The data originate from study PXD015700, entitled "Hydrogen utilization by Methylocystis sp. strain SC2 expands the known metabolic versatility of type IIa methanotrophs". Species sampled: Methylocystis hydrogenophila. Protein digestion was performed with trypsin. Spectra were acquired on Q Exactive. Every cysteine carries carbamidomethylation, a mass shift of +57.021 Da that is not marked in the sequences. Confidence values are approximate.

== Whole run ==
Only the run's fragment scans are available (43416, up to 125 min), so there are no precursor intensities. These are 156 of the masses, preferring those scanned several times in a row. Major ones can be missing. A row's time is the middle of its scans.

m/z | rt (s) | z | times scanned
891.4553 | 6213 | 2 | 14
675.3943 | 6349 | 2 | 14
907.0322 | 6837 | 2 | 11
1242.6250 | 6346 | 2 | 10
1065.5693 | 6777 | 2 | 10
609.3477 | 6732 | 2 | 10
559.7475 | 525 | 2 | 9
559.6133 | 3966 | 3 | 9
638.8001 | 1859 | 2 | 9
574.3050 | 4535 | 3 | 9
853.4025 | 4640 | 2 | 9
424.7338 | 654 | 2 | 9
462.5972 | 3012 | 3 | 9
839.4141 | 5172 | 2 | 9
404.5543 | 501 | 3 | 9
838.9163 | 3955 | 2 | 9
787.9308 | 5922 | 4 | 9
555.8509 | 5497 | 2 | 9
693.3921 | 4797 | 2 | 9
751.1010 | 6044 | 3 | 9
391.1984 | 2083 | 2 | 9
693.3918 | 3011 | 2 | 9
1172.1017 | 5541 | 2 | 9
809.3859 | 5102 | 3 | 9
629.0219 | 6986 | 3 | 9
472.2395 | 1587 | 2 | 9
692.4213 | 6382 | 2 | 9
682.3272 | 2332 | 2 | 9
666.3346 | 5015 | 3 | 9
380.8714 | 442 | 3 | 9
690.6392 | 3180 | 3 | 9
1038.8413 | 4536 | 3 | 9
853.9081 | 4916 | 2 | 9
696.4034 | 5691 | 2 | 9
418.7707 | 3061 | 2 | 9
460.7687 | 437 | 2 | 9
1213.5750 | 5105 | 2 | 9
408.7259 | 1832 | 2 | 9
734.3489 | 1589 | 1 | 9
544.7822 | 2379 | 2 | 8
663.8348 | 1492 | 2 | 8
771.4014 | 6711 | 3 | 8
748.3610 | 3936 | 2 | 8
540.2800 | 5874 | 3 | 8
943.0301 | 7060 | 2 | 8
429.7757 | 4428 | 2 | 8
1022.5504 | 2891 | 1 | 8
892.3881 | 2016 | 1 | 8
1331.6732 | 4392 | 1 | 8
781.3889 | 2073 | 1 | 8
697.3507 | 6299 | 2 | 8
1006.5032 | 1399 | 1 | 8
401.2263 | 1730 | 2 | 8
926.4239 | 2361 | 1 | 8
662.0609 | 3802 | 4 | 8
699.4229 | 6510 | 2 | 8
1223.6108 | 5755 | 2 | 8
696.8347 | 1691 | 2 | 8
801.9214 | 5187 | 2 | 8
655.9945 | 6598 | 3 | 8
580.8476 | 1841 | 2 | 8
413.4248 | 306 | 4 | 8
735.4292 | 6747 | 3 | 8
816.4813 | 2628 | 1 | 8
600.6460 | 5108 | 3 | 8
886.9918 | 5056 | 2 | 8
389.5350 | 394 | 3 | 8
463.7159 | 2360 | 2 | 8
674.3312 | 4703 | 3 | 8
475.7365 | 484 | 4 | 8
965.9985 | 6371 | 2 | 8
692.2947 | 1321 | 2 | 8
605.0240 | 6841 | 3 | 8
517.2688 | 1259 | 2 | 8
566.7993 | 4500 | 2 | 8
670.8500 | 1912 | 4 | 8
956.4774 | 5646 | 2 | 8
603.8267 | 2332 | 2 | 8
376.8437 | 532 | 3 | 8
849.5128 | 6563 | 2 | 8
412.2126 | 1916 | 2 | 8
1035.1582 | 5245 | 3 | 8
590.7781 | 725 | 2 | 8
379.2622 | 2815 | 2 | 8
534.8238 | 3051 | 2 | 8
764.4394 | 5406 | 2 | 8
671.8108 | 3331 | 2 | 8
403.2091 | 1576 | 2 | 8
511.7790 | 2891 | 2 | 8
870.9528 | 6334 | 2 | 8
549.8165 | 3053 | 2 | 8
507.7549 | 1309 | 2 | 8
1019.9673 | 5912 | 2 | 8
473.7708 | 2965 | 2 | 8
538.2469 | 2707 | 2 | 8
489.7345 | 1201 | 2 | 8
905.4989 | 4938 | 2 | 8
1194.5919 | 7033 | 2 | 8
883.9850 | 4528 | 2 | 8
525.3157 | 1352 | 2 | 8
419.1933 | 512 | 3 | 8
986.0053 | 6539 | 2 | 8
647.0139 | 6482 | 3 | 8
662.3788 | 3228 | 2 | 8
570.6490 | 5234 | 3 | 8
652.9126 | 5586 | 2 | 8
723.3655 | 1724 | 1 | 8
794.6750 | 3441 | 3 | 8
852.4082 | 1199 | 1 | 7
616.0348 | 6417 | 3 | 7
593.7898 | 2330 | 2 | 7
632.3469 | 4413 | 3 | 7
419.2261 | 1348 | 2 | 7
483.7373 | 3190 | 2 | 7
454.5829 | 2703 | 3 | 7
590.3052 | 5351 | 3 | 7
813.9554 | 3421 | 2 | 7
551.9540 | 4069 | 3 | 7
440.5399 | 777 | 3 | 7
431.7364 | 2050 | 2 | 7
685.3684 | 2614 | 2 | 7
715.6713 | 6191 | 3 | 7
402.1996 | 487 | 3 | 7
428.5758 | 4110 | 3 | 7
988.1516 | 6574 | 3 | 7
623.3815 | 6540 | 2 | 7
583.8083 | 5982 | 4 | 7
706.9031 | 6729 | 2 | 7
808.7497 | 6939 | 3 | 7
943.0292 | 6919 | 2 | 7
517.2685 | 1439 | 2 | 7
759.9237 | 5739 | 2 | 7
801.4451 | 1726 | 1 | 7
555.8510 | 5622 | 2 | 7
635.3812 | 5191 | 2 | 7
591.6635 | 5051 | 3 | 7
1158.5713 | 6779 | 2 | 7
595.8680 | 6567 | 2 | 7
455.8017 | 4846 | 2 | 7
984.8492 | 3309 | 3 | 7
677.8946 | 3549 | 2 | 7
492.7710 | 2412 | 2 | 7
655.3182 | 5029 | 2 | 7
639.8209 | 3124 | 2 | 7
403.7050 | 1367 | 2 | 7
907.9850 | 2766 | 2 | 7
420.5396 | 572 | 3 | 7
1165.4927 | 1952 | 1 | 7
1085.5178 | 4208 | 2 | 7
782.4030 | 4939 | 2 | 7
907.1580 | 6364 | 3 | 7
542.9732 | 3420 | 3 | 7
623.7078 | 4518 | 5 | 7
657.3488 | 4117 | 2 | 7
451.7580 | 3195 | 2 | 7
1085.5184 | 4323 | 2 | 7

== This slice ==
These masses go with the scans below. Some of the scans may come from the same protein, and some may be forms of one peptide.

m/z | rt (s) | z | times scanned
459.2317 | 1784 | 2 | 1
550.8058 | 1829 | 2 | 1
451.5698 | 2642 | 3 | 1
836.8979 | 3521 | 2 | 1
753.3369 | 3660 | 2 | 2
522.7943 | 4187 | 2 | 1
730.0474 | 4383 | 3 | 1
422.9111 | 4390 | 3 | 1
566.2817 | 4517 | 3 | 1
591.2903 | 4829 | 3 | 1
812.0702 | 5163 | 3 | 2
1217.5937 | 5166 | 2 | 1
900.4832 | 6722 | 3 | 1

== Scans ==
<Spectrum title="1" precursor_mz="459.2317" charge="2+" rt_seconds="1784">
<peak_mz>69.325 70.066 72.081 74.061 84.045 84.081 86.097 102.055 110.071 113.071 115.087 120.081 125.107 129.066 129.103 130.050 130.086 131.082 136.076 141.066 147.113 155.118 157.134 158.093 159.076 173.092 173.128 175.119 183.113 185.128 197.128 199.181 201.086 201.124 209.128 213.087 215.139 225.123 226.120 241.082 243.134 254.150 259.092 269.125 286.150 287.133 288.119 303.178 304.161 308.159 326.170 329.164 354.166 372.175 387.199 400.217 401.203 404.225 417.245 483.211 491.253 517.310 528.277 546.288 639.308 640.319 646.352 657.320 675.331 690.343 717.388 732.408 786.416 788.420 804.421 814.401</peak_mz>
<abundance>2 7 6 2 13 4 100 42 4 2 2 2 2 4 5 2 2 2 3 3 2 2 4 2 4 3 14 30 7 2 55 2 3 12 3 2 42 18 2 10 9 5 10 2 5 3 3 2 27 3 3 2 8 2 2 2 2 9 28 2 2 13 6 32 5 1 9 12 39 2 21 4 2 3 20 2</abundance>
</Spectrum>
Leading candidate: ELEEIER
Estimated confidence: very likely
Alternatives: ELEELER (long shot)
The I/L forms fit the peaks equally well.
From: Phosphoribosyltransferase (F7D13_04720, A0ABX6EFL1, Methylocystis rosea)
Explained peaks (top candidate): 86.097 immonium L/I; 215.139 a2; 102.055 a1; 675.331 y5; 546.288 y4; 175.119 y1; 417.245 y3; 304.161 y2; 225.123 b2-H2O; 84.045 immonium E-H2O; 657.320 y5-H2O; 259.092 internal-EE; 241.082 internal-EE-H2O; 243.134 b2; 354.166 b3-H2O; 528.277 y4-H2O; 286.150 y2-H2O; 287.133 y2-NH3; 788.420 y6; 329.164 y5-H2O++; 483.211 b4-H2O; 158.093 y1-NH3; 400.217 y3-NH3; 372.175 b3
Likely co-fragmented peptide: LSAELTQR (2+, m/z 459.26): 201.124 b2; 303.178 y2; 401.203 b4; 404.225 y3; 517.310 y4; 646.352 y5; 717.388 y6; 804.421 y7

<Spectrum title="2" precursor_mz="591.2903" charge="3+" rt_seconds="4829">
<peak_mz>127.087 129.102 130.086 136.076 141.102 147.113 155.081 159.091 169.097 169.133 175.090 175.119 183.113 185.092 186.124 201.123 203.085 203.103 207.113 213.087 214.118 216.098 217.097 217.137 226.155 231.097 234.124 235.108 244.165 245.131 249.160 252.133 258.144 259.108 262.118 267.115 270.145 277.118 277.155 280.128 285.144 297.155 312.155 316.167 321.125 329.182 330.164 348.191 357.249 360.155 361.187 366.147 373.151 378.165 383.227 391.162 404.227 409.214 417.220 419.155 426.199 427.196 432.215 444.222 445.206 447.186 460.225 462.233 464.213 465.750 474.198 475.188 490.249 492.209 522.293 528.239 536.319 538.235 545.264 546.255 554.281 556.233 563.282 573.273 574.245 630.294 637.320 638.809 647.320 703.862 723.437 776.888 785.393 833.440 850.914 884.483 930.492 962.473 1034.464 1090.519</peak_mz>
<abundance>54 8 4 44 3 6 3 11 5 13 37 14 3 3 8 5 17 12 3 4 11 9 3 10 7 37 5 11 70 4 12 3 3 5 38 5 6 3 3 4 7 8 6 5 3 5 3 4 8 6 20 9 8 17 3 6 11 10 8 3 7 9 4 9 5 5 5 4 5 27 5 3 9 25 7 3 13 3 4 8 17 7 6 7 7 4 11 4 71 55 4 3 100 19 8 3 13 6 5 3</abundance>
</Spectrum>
Leading candidate: AMYLWQGDRDTLFR
Estimated confidence: near certain
From: L,D-transpeptidase (F7D13_08155, A0ABX6EGU8, Methylocystis rosea)
Explained peaks: 785.393 y12++; 647.320 y10++; 703.862 y11++; 136.076 immonium Y; 175.090 a2; 203.085 b2; 554.281 y9++; 175.119 y1; 536.319 y4; 159.091 immonium W; 404.227 y6++; 490.249 y8++; 366.147 b3; 850.914 y13++; 962.473 y8-NH3; 312.155 internal-DTL-H2O; 638.809 y10-NH3++; 1090.519 y9-NH3; 330.164 internal-DTL; 776.888 y12-NH3++

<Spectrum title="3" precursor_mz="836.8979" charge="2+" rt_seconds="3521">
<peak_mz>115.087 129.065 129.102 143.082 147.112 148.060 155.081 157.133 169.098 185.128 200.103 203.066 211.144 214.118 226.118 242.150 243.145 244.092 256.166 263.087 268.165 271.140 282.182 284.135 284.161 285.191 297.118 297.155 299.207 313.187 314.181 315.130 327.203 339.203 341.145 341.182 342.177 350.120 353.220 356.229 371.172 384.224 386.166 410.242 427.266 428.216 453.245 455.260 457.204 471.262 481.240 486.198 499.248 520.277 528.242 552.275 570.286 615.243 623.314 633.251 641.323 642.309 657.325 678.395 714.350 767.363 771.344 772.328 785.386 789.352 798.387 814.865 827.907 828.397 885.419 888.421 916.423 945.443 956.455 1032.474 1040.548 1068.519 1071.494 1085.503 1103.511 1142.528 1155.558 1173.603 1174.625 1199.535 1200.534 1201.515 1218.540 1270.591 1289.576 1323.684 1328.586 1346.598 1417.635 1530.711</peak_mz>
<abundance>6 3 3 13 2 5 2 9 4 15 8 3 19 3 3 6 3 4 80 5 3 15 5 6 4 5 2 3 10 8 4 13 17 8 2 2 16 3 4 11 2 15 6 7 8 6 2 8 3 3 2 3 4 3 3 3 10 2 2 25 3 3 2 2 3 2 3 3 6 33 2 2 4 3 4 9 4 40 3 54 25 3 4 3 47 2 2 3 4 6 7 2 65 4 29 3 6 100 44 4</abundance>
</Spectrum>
Leading candidate: AALAGADASGVRPWSDE
Estimated confidence: near certain
From: 2-amino-4-hydroxy-6-hydroxymethyldihydropteridine pyrophosphokinase (folK, A0A3G8M1R6, Methylocystis rosea)
Explained peaks: 1346.598 y13; 256.166 b3; 1218.540 y11; 1032.474 y9; 1103.511 y10; 1417.635 y14; 945.443 y8; 789.352 y6; 1289.576 y12; 1040.548 b12; 633.251 y5; 327.203 b4; 384.224 b5; 185.128 internal-AL; 143.082 b2; 315.130 internal-AGAD; 356.229 a5; 570.286 b7; 299.207 a4; 157.133 internal-AL-CO; 888.421 y7; 455.260 b6; 427.266 a6; 313.187 internal-ALAG; 200.103 internal-AGA; 1200.534 y11-H2O; 242.150 internal-LAG; 1328.586 y13-H2O; 115.087 a2; 785.386 b10; 148.060 y1; 263.087 y2; 1530.711 y15; 244.092 internal-GAD; 771.344 y6-H2O; 129.065 internal-AG; 1323.684 b14; 552.275 b7-H2O; 1085.503 y10-H2O; 203.066 internal-SD; 486.198 internal-PWSD; 641.323 b8; 350.120 y3; 772.328 y6-NH3; 1201.515 y11-NH3; 623.314 b8-H2O; 371.172 internal-PWS; 615.243 y5-H2O; 767.363 b10-H2O

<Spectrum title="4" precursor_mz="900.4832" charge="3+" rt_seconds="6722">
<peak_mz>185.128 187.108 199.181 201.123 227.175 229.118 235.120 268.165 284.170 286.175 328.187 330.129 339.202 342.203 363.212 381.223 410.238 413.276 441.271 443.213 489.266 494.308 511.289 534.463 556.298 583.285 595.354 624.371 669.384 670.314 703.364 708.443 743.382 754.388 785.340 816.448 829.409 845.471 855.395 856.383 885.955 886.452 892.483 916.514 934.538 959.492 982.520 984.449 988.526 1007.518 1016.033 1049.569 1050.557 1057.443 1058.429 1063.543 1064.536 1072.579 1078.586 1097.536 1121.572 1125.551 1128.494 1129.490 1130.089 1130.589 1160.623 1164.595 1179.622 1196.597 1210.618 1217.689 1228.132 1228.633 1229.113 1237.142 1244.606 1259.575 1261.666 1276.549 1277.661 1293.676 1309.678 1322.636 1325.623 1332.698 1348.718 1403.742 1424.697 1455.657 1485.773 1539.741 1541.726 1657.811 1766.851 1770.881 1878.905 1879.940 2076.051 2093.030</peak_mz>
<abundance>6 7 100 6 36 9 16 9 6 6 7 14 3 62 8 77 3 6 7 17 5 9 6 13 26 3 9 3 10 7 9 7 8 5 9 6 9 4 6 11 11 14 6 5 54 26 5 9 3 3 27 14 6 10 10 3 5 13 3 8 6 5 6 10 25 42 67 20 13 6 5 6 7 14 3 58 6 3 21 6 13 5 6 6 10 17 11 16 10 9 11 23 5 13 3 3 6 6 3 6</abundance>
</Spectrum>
Leading candidate: LIDVDILFLGDHAIDDPELTLPHK
Estimated confidence: near certain
From: 2-amino-4-hydroxy-6-hydroxymethyldihydropteridine pyrophosphokinase (folK, A0A3G8M1R6, Methylocystis rosea)
Explained peaks: 199.181 a2; 381.223 y3; 342.203 b3; 1237.142 y22++; 934.538 y8; 1130.589 y20++ isotope; 227.175 b2; 1016.033 y18++; 959.492 y17++; 556.298 b5; 1130.089 y20++; 1164.595 y10; 443.213 internal-IDVD; 235.120 internal-PH; 1228.633 y22-NH3++; 1049.569 y9; 330.129 internal-DVD; 886.452 y16++ isotope; 1179.622 y21++; 1277.661 y11; 1072.579 y19++; 1657.811 y15; 885.955 y16++; 1348.718 y12; 1485.773 y13; 669.384 b6; 229.118 internal-ID; 829.409 y15++; 595.354 y5; 494.308 y4; 363.212 y3-H2O; 743.382 y13++; 1228.132 y22-H2O++; 328.187 internal-IDV; 441.271 b4; 708.443 y6; 413.276 a4; 1121.572 y20-NH3++; 185.128 internal-AI; 284.170 y2; 201.123 internal-ID-CO; 1293.676 y23++; 916.514 y8-H2O; 1770.881 y16; 1007.518 y18-NH3++; 410.238 y7-H2O++

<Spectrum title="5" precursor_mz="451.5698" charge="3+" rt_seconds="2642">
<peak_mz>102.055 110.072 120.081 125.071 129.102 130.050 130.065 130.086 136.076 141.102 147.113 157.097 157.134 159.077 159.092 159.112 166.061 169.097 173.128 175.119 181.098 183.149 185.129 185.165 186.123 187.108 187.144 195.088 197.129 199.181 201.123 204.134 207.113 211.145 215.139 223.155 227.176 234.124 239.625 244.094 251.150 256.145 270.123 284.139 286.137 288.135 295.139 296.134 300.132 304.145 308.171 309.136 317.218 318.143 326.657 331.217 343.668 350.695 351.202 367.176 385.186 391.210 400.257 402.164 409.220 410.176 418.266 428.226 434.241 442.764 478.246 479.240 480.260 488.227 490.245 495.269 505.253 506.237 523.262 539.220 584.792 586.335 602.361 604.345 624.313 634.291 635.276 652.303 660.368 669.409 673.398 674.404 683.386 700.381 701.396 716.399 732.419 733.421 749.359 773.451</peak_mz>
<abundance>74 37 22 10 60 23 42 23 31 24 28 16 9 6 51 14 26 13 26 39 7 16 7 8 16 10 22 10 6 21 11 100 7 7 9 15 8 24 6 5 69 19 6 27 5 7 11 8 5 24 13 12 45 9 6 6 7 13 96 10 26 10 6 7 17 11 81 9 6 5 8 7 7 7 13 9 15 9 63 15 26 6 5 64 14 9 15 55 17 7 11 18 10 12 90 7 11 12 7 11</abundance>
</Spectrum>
Leading candidate: IHGTNEPWTIGK
Estimated confidence: near certain
From: L,D-transpeptidase (F7D13_08155, A0ABX6EGU8, Methylocystis rosea)
Explained peaks: 204.134 y2; 351.202 y6++; 701.396 y6; 418.266 y4; 102.055 immonium E; 251.150 b2; 604.345 y5; 523.262 b5; 129.102 y1-H2O; 652.303 b6; 159.092 immonium W; 317.218 y3; 110.072 immonium H; 147.113 y1; 284.139 internal-PW; 385.186 internal-PWT; 130.086 y1-NH3; 187.144 internal-TI-CO; 256.145 internal-PW-CO; 409.220 b4; 186.123 y2-H2O; 505.253 b5-H2O; 635.276 b6-NH3; 223.155 a2; 159.112 y3++; 624.313 a6; 308.171 b3; 201.123 y4-NH3++; 410.176 internal-HGTN; 391.210 b4-H2O; 367.176 internal-PWT-H2O; 195.088 internal-HG; 187.108 y2-NH3; 683.386 y6-H2O; 634.291 b6-H2O; 506.237 b5-NH3; 318.143 b6-NH3++; 215.139 internal-TI; 495.269 a5; 296.134 internal-HGT; 288.135 internal-WT; 749.359 b7; 402.164 internal-GTNE; 159.077 internal-GT; 197.129 internal-TI-H2O; 326.657 b6++; 270.123 internal-WT-H2O; 400.257 y4-H2O; 586.335 y5-H2O; 244.094 internal-NE

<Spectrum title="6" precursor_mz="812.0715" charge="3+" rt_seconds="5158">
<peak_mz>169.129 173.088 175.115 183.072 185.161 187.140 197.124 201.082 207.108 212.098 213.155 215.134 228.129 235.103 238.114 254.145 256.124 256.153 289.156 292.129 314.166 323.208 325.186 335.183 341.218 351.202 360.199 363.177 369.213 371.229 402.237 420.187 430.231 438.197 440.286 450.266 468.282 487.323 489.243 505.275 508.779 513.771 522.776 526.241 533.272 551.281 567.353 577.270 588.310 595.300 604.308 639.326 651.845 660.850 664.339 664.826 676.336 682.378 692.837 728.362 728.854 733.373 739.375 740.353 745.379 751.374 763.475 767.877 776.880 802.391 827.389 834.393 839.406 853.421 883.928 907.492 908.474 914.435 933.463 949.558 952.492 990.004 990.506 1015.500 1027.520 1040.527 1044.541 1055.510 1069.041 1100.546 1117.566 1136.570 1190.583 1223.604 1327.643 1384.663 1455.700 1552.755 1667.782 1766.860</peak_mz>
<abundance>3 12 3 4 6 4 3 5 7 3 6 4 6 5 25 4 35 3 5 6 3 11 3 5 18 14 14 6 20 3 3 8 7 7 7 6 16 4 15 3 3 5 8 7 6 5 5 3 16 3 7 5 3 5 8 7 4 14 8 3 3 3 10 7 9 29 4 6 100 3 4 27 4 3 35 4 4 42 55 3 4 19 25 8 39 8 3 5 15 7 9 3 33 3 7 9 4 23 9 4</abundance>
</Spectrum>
Leading candidate: EAPGTIVVDPAGHYLYYVEAGGR
Estimated confidence: near certain
From: L,D-transpeptidase (F7D13_08155, A0ABX6EGU8, Methylocystis rosea)
Explained peaks: 776.880 y14++; 933.463 y17++; 914.435 y8; 1027.520 y9; 883.928 y16++; 1190.583 y10; 751.374 y7; 834.393 y15++; 990.506 y18++ isotope; 1552.755 y14; 369.213 internal-PGTI; 990.004 y18++; 468.282 internal-PGTIV; 588.310 y6; 489.243 y5; 1069.041 y20++; 360.199 y4; 745.379 y21+++; 1384.663 y12; 1117.566 y21++; 1667.782 y15; 1040.527 y19++; 692.837 y12++; 438.197 b5-H2O; 1327.643 y11; 526.241 internal-PAGHY; 767.877 y14-H2O++; 363.177 internal-PAGH; 639.326 internal-PAGHYL; 567.353 internal-PGTIVV; 551.281 b6-H2O; 1766.860 y16; 1455.700 y13; 371.229 internal-GTIV

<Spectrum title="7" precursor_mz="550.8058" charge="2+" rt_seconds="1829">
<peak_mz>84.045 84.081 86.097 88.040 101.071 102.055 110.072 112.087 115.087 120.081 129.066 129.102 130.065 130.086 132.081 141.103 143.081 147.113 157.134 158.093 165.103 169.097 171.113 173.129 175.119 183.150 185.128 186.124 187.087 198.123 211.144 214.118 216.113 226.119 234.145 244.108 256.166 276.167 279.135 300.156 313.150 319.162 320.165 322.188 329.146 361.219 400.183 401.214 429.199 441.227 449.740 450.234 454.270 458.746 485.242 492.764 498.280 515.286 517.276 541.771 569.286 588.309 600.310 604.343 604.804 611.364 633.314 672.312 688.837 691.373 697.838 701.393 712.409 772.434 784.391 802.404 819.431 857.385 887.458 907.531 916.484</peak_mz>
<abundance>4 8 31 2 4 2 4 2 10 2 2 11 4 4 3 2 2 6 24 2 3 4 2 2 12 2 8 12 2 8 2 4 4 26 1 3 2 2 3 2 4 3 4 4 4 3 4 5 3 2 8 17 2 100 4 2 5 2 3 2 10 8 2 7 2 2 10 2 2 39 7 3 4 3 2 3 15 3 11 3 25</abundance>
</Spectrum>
Leading candidate: ALPQSSQITR
Estimated confidence: near certain
From: Molybdopterin-dependent oxidoreductase (F7D13_10015, A0ABX6EJM8, Methylocystis rosea)
Explained peaks: 458.746 y8++; 691.373 y6; 86.097 immonium L/I; 226.119 internal-PQ; 916.484 y8; 157.134 a2; 450.234 y8-NH3++; 819.431 y7; 175.119 y1; 185.128 b2; 198.123 internal-PQ-CO; 449.740 y8-H2O++; 604.343 y5; 401.214 y7-H2O++; 400.183 internal-PQSS; 313.150 internal-PQS; 84.045 immonium Q-NH3; 101.071 immonium Q; 802.404 y7-NH3; 276.167 y2; 515.286 y9++; 211.144 internal-LP; 183.150 internal-LP-CO; 158.093 y1-NH3; 112.087 immonium R-NH3

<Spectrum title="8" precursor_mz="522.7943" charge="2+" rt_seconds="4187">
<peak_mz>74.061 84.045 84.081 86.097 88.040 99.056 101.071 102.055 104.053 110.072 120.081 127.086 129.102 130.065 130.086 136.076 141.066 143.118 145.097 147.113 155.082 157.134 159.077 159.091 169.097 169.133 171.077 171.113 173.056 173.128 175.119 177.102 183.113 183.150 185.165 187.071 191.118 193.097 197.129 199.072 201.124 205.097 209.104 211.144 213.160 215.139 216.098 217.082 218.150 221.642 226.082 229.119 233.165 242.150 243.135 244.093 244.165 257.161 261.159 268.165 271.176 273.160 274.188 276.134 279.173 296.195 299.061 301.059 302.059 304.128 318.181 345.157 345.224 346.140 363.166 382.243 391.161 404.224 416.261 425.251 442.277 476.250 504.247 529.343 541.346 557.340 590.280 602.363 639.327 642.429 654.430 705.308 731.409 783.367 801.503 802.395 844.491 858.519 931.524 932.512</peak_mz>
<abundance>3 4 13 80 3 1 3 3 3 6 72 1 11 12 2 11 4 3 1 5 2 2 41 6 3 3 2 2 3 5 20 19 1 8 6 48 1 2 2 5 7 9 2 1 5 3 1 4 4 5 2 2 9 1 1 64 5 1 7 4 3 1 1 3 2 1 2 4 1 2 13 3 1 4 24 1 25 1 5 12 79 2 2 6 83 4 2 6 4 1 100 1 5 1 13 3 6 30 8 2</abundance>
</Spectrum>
Leading candidate: DAGFIVPAVR
Estimated confidence: near certain
From: L,D-transpeptidase (F7D13_08155, A0ABX6EGU8, Methylocystis rosea)
Explained peaks: 654.430 y6; 541.346 y5; 86.097 immonium L/I; 442.277 y4; 120.081 immonium F; 244.093 b3; 187.071 b2; 159.077 a2; 858.519 y8; 391.161 b4; 363.166 a4; 175.119 y1; 177.102 internal-GF-CO; 801.503 y7; 318.181 internal-GFI; 425.251 y4-NH3; 233.165 internal-FI-CO; 205.097 internal-GF; 261.159 internal-FI; 185.165 internal-IV-CO; 213.160 internal-IV; 268.165 internal-VPA; 88.040 a1; 276.134 internal-AGF; 169.097 internal-PA; 271.176 y5++; 143.118 internal-AV-CO; 169.133 internal-VP-CO; 171.113 internal-AV; 197.129 internal-VP; 226.082 b3-H2O; 504.247 b5; 476.250 a5; 216.098 a3; 345.224 y3; 274.188 y2; 257.161 y2-NH3

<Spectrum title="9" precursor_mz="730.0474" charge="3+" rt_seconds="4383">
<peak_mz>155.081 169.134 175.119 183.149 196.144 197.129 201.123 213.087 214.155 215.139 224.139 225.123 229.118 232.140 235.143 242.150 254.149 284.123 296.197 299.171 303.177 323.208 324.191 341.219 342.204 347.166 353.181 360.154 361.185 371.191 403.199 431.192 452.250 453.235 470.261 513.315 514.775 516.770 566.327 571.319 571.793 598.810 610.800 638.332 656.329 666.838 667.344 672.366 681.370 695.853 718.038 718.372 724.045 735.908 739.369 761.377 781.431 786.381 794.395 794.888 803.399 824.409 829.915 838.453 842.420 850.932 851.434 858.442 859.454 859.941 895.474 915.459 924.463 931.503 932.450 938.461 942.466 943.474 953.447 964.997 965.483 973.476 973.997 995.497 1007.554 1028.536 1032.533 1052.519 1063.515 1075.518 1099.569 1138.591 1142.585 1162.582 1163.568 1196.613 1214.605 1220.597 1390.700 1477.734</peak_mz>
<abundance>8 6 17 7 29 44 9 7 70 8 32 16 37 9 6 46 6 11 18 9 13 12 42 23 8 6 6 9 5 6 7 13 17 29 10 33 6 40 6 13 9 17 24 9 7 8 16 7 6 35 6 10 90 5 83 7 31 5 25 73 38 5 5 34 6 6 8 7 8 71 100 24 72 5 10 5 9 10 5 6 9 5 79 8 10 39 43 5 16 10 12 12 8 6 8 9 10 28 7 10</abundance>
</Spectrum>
Leading candidate: QLVELQSGLGMHGGPGNPLGAR
Estimated confidence: near certain
From: L,D-transpeptidase (F7D13_08155, A0ABX6EGU8, Methylocystis rosea)
Explained peaks: 895.474 y10; 724.045 precursor-H2O+++; 739.369 y16++; 973.997 y20++; 794.888 y17-NH3++; 924.463 y19++; 859.941 y18++; 214.155 a2; 242.150 b2; 1032.533 y11; 324.191 b3-NH3; 516.770 y11++; 803.399 y17++; 229.118 internal-VE; 695.853 y15++; 838.453 y9; 513.315 y5; 224.139 b2-H2O; 781.431 y8; 453.235 b4-NH3; 1220.597 y13; 794.395 y17-H2O++; 915.459 y19-H2O++; 610.800 y13++; 341.219 b3; 452.250 b4-H2O; 175.119 y1; 225.123 b2-NH3; 667.344 y14++; 303.177 y3; 323.208 b3-H2O; 1138.591 b11-H2O; 470.261 b4; 1007.554 b10-H2O; 1477.734 y16; 201.123 internal-VE-CO; 638.332 b12-H2O++; 965.483 y20-NH3++; 1163.568 y12; 851.434 y18-NH3++; 155.081 internal-GP; 342.204 internal-LVE; 666.838 b13-H2O++; 1390.700 y15; 353.181 internal-ELQ-H2O; 964.997 y20-H2O++; 371.191 internal-ELQ; 850.932 y18-H2O++
Likely co-fragmented peptide: FPDAPGLTALDADR (2+, m/z 729.87): 360.154 b3; 361.185 y3; 431.192 b4; 761.377 y7; 1028.536 y10; 1099.569 y11; 1214.605 y12

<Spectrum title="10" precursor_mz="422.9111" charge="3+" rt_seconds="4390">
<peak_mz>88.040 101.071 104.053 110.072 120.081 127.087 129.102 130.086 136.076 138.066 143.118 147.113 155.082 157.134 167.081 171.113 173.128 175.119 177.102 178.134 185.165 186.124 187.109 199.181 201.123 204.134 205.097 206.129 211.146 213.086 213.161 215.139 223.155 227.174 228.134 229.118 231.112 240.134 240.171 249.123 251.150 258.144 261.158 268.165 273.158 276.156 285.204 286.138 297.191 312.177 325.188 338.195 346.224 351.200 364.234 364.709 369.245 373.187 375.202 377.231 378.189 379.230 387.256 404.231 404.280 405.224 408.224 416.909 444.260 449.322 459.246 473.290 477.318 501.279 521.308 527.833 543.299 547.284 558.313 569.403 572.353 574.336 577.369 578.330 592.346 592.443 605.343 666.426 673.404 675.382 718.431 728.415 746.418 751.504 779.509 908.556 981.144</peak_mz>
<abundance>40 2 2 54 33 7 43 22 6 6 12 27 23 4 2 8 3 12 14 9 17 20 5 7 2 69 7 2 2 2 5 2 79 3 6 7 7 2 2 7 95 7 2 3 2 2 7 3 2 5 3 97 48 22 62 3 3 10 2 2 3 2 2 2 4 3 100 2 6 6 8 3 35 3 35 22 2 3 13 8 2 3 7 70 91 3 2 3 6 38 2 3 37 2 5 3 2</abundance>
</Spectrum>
Leading candidate: HILLDPGIGFGK
Estimated confidence: near certain
From: Dihydropteroate synthase (folP, A0ABX6EG24, Methylocystis rosea)
Explained peaks: 408.224 y4; 338.195 y7++; 251.150 b2; 592.346 b5; 223.155 a2; 578.330 y6; 204.134 y2; 364.234 b3; 110.072 immonium H; 346.224 b3-H2O; 129.102 y1-H2O; 88.040 immonium D; 675.382 y7; 746.418 b7; 477.318 b4; 521.308 y5; 120.081 immonium F; 147.113 y1; 155.082 internal-PG; 130.086 y1-NH3; 351.200 y3; 186.124 y2-H2O; 177.102 internal-GF-CO; 143.118 internal-GI-CO; 171.113 internal-GI; 199.181 internal-IL-CO; 127.087 internal-PG-CO; 205.097 internal-GF; 229.118 internal-LD; 228.134 internal-GIG; 449.322 a4; 187.109 y2-NH3; 325.188 internal-PGIG; 268.165 internal-PGI; 227.174 internal-IL; 364.709 b7-H2O++; 574.336 b5-H2O; 728.415 b7-H2O; 213.086 internal-DP; 416.909 precursor-H2O+++; 261.158 y5++; 375.202 internal-GIGF; 201.123 internal-LD-CO

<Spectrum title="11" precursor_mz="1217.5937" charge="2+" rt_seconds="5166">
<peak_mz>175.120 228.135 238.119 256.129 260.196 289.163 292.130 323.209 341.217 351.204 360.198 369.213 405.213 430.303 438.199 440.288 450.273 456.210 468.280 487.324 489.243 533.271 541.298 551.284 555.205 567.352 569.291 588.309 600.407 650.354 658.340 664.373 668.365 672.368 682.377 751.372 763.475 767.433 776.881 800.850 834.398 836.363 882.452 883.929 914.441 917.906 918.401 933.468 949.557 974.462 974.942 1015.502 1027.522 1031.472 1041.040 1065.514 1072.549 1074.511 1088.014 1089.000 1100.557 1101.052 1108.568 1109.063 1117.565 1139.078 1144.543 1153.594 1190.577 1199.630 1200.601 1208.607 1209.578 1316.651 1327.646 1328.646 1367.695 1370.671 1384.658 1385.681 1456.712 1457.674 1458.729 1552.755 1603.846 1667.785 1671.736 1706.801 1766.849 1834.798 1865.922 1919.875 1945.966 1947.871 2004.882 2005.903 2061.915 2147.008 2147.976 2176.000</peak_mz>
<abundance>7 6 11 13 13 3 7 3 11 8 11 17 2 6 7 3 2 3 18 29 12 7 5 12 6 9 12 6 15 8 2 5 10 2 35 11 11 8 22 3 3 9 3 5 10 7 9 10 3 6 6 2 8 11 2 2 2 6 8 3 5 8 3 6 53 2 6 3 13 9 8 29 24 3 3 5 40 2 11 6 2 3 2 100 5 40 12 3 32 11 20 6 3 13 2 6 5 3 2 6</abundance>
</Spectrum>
Same neutral mass as scan 6, at another charge and at about the same time. The peaks in common include that scan's y14, y14++, y15, y15++, y16, y16++, y17++ and y21++.
Leading candidate: EAPGTIVVDPAGHYLYYVEAGGR
Estimated confidence: very likely
From: L,D-transpeptidase (F7D13_08155, A0ABX6EGU8, Methylocystis rosea)
Explained peaks: 1552.755 y14; 1117.565 y21++; 1667.785 y15; 1766.849 y16; 1208.607 precursor-H2O++; 776.881 y14++; 1865.922 y17; 468.280 internal-PGTIV; 369.213 internal-PGTI; 1190.577 y10; 256.129 internal-PGT; 551.284 b6-H2O; 489.243 y5; 569.291 b6; 751.372 y7; 238.119 internal-PGT-H2O; 1384.658 y12; 360.198 y4; 914.441 y8; 668.365 b7; 933.468 y17++; 567.352 internal-PGTIVV; 767.433 b8; 1027.522 y9; 650.354 b7-H2O; 438.199 b5-H2O; 175.120 y1; 588.309 y6; 1109.063 y21-NH3++; 883.929 y16++; 541.298 a6; 289.163 y3; 456.210 b5; 882.452 b9; 1327.646 y11; 1945.966 b18; 834.398 y15++; 1108.568 y21-H2O++

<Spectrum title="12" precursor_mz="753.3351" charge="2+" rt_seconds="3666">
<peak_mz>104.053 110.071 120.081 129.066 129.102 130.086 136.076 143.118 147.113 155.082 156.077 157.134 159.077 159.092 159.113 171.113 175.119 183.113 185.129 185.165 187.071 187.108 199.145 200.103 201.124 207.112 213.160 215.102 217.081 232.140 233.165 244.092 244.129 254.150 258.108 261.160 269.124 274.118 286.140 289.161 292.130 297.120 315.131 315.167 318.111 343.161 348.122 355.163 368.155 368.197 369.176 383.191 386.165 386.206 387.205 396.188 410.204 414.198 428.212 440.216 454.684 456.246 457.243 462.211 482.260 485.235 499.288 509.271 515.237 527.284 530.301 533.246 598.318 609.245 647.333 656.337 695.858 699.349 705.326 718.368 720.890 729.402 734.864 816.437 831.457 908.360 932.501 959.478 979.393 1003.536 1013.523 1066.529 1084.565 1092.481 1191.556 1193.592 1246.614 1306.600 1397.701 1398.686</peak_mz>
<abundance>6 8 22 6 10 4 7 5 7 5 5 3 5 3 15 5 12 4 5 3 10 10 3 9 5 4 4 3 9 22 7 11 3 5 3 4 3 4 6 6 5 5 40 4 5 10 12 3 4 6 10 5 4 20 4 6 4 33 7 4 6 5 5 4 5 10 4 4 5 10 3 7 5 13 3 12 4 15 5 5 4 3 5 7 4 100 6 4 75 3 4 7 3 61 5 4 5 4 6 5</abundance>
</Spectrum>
Leading candidate: not identified
Part of the spectrum fits: FLDQATLAEGAGVSK (2+, m/z 753.89): 147.113 y1; 261.160 b2; 647.333 y7; 718.368 y8; 831.457 y9; 932.501 y10; 1003.536 y11

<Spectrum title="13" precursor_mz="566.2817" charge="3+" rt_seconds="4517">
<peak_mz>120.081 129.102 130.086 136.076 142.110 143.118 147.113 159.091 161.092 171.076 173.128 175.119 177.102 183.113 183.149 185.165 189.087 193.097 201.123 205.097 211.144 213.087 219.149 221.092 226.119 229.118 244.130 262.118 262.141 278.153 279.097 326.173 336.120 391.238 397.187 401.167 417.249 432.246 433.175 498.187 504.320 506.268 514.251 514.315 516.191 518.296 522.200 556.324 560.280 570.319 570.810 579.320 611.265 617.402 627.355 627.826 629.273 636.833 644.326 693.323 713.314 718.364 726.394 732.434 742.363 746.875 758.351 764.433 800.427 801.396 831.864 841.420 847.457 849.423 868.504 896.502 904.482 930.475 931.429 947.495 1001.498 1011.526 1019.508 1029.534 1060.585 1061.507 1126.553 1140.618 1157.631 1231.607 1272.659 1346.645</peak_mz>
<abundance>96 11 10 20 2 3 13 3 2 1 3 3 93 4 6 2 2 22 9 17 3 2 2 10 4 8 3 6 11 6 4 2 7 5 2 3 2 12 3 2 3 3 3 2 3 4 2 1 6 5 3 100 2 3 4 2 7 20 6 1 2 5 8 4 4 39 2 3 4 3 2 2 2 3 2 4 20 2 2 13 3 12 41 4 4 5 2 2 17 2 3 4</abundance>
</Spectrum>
Leading candidate: GFGYDPIFRPDGLDK
Estimated confidence: near certain
From: dITP/XTP pyrophosphatase (rdgB, A0A3G8M181, Methylocystis rosea)
Explained peaks: 579.320 y10++; 120.081 immonium F; 177.102 a2; 746.875 y13++; 193.097 internal-GY-CO; 136.076 immonium Y; 636.833 y11++; 205.097 b2; 1157.631 y10; 147.113 y1; 947.495 y8; 432.246 y4; 129.102 y1-H2O; 262.141 y2; 221.092 internal-GY; 130.086 y1-NH3; 726.394 internal-PIFRPD; 336.120 internal-GYD; 183.149 internal-PI-CO; 644.326 y6; 560.280 precursor-H2O+++; 262.118 b3; 570.319 y10-H2O++; 279.097 internal-YD; 1060.585 y9; 800.427 y7; 570.810 y10-NH3++; 211.144 internal-PI; 1272.659 y11; 244.130 y2-H2O; 433.175 internal-GYDP; 514.315 internal-PIFR; 522.200 b5-H2O; 930.475 y8-NH3; 213.087 internal-DP; 326.173 internal-DPI; 627.826 y11-H2O++
Likely co-fragmented peptide: IDGDDLLIMK (2+, m/z 566.80): 229.118 b2; 278.153 y2; 391.238 y3; 401.167 b4; 504.320 y4; 516.191 b5; 617.402 y5; 732.434 y6; 742.363 b7; 847.457 y7; 904.482 y8; 1019.508 y9

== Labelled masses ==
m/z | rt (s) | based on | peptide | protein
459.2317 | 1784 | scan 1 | ELEEIER | Phosphoribosyltransferase (A0ABX6EFL1)
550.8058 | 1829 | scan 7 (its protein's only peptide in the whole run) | ALPQSSQITR | Molybdopterin-dependent oxidoreductase (A0ABX6EJM8) (rests on one peptide)
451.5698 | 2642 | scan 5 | IHGTNEPWTIGK | L,D-transpeptidase (A0ABX6EGU8)
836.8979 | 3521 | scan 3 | AALAGADASGVRPWSDE | folK
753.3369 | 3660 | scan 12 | not assigned | -
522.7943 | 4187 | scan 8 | DAGFIVPAVR | L,D-transpeptidase (A0ABX6EGU8)
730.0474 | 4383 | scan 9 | QLVELQSGLGMHGGPGNPLGAR | L,D-transpeptidase (A0ABX6EGU8)
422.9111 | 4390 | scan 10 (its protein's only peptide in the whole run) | HILLDPGIGFGK | folP (rests on one peptide)
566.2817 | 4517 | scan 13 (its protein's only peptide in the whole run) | GFGYDPIFRPDGLDK | rdgB (rests on one peptide)
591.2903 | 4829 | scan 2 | AMYLWQGDRDTLFR | L,D-transpeptidase (A0ABX6EGU8)
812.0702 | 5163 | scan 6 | EAPGTIVVDPAGHYLYYVEAGGR | L,D-transpeptidase (A0ABX6EGU8)
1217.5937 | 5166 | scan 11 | EAPGTIVVDPAGHYLYYVEAGGR | L,D-transpeptidase (A0ABX6EGU8)
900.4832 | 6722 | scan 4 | LIDVDILFLGDHAIDDPELTLPHK | folK

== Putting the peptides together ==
- Scans 2, 5, 6, 8, 9 and 11: 5 peptides of L,D-transpeptidase (F7D13_08155, A0ABX6EGU8, Methylocystis rosea). These scans cover residues 69-78, 97-119 and 165-212 of its 249 residues.
- Scans 3 and 4: 2 peptides of 2-amino-4-hydroxy-6-hydroxymethyldihydropteridine pyrophosphokinase (folK, A0A3G8M1R6, Methylocystis rosea). These scans cover residues 92-115 and 143-159 of its 159 residues.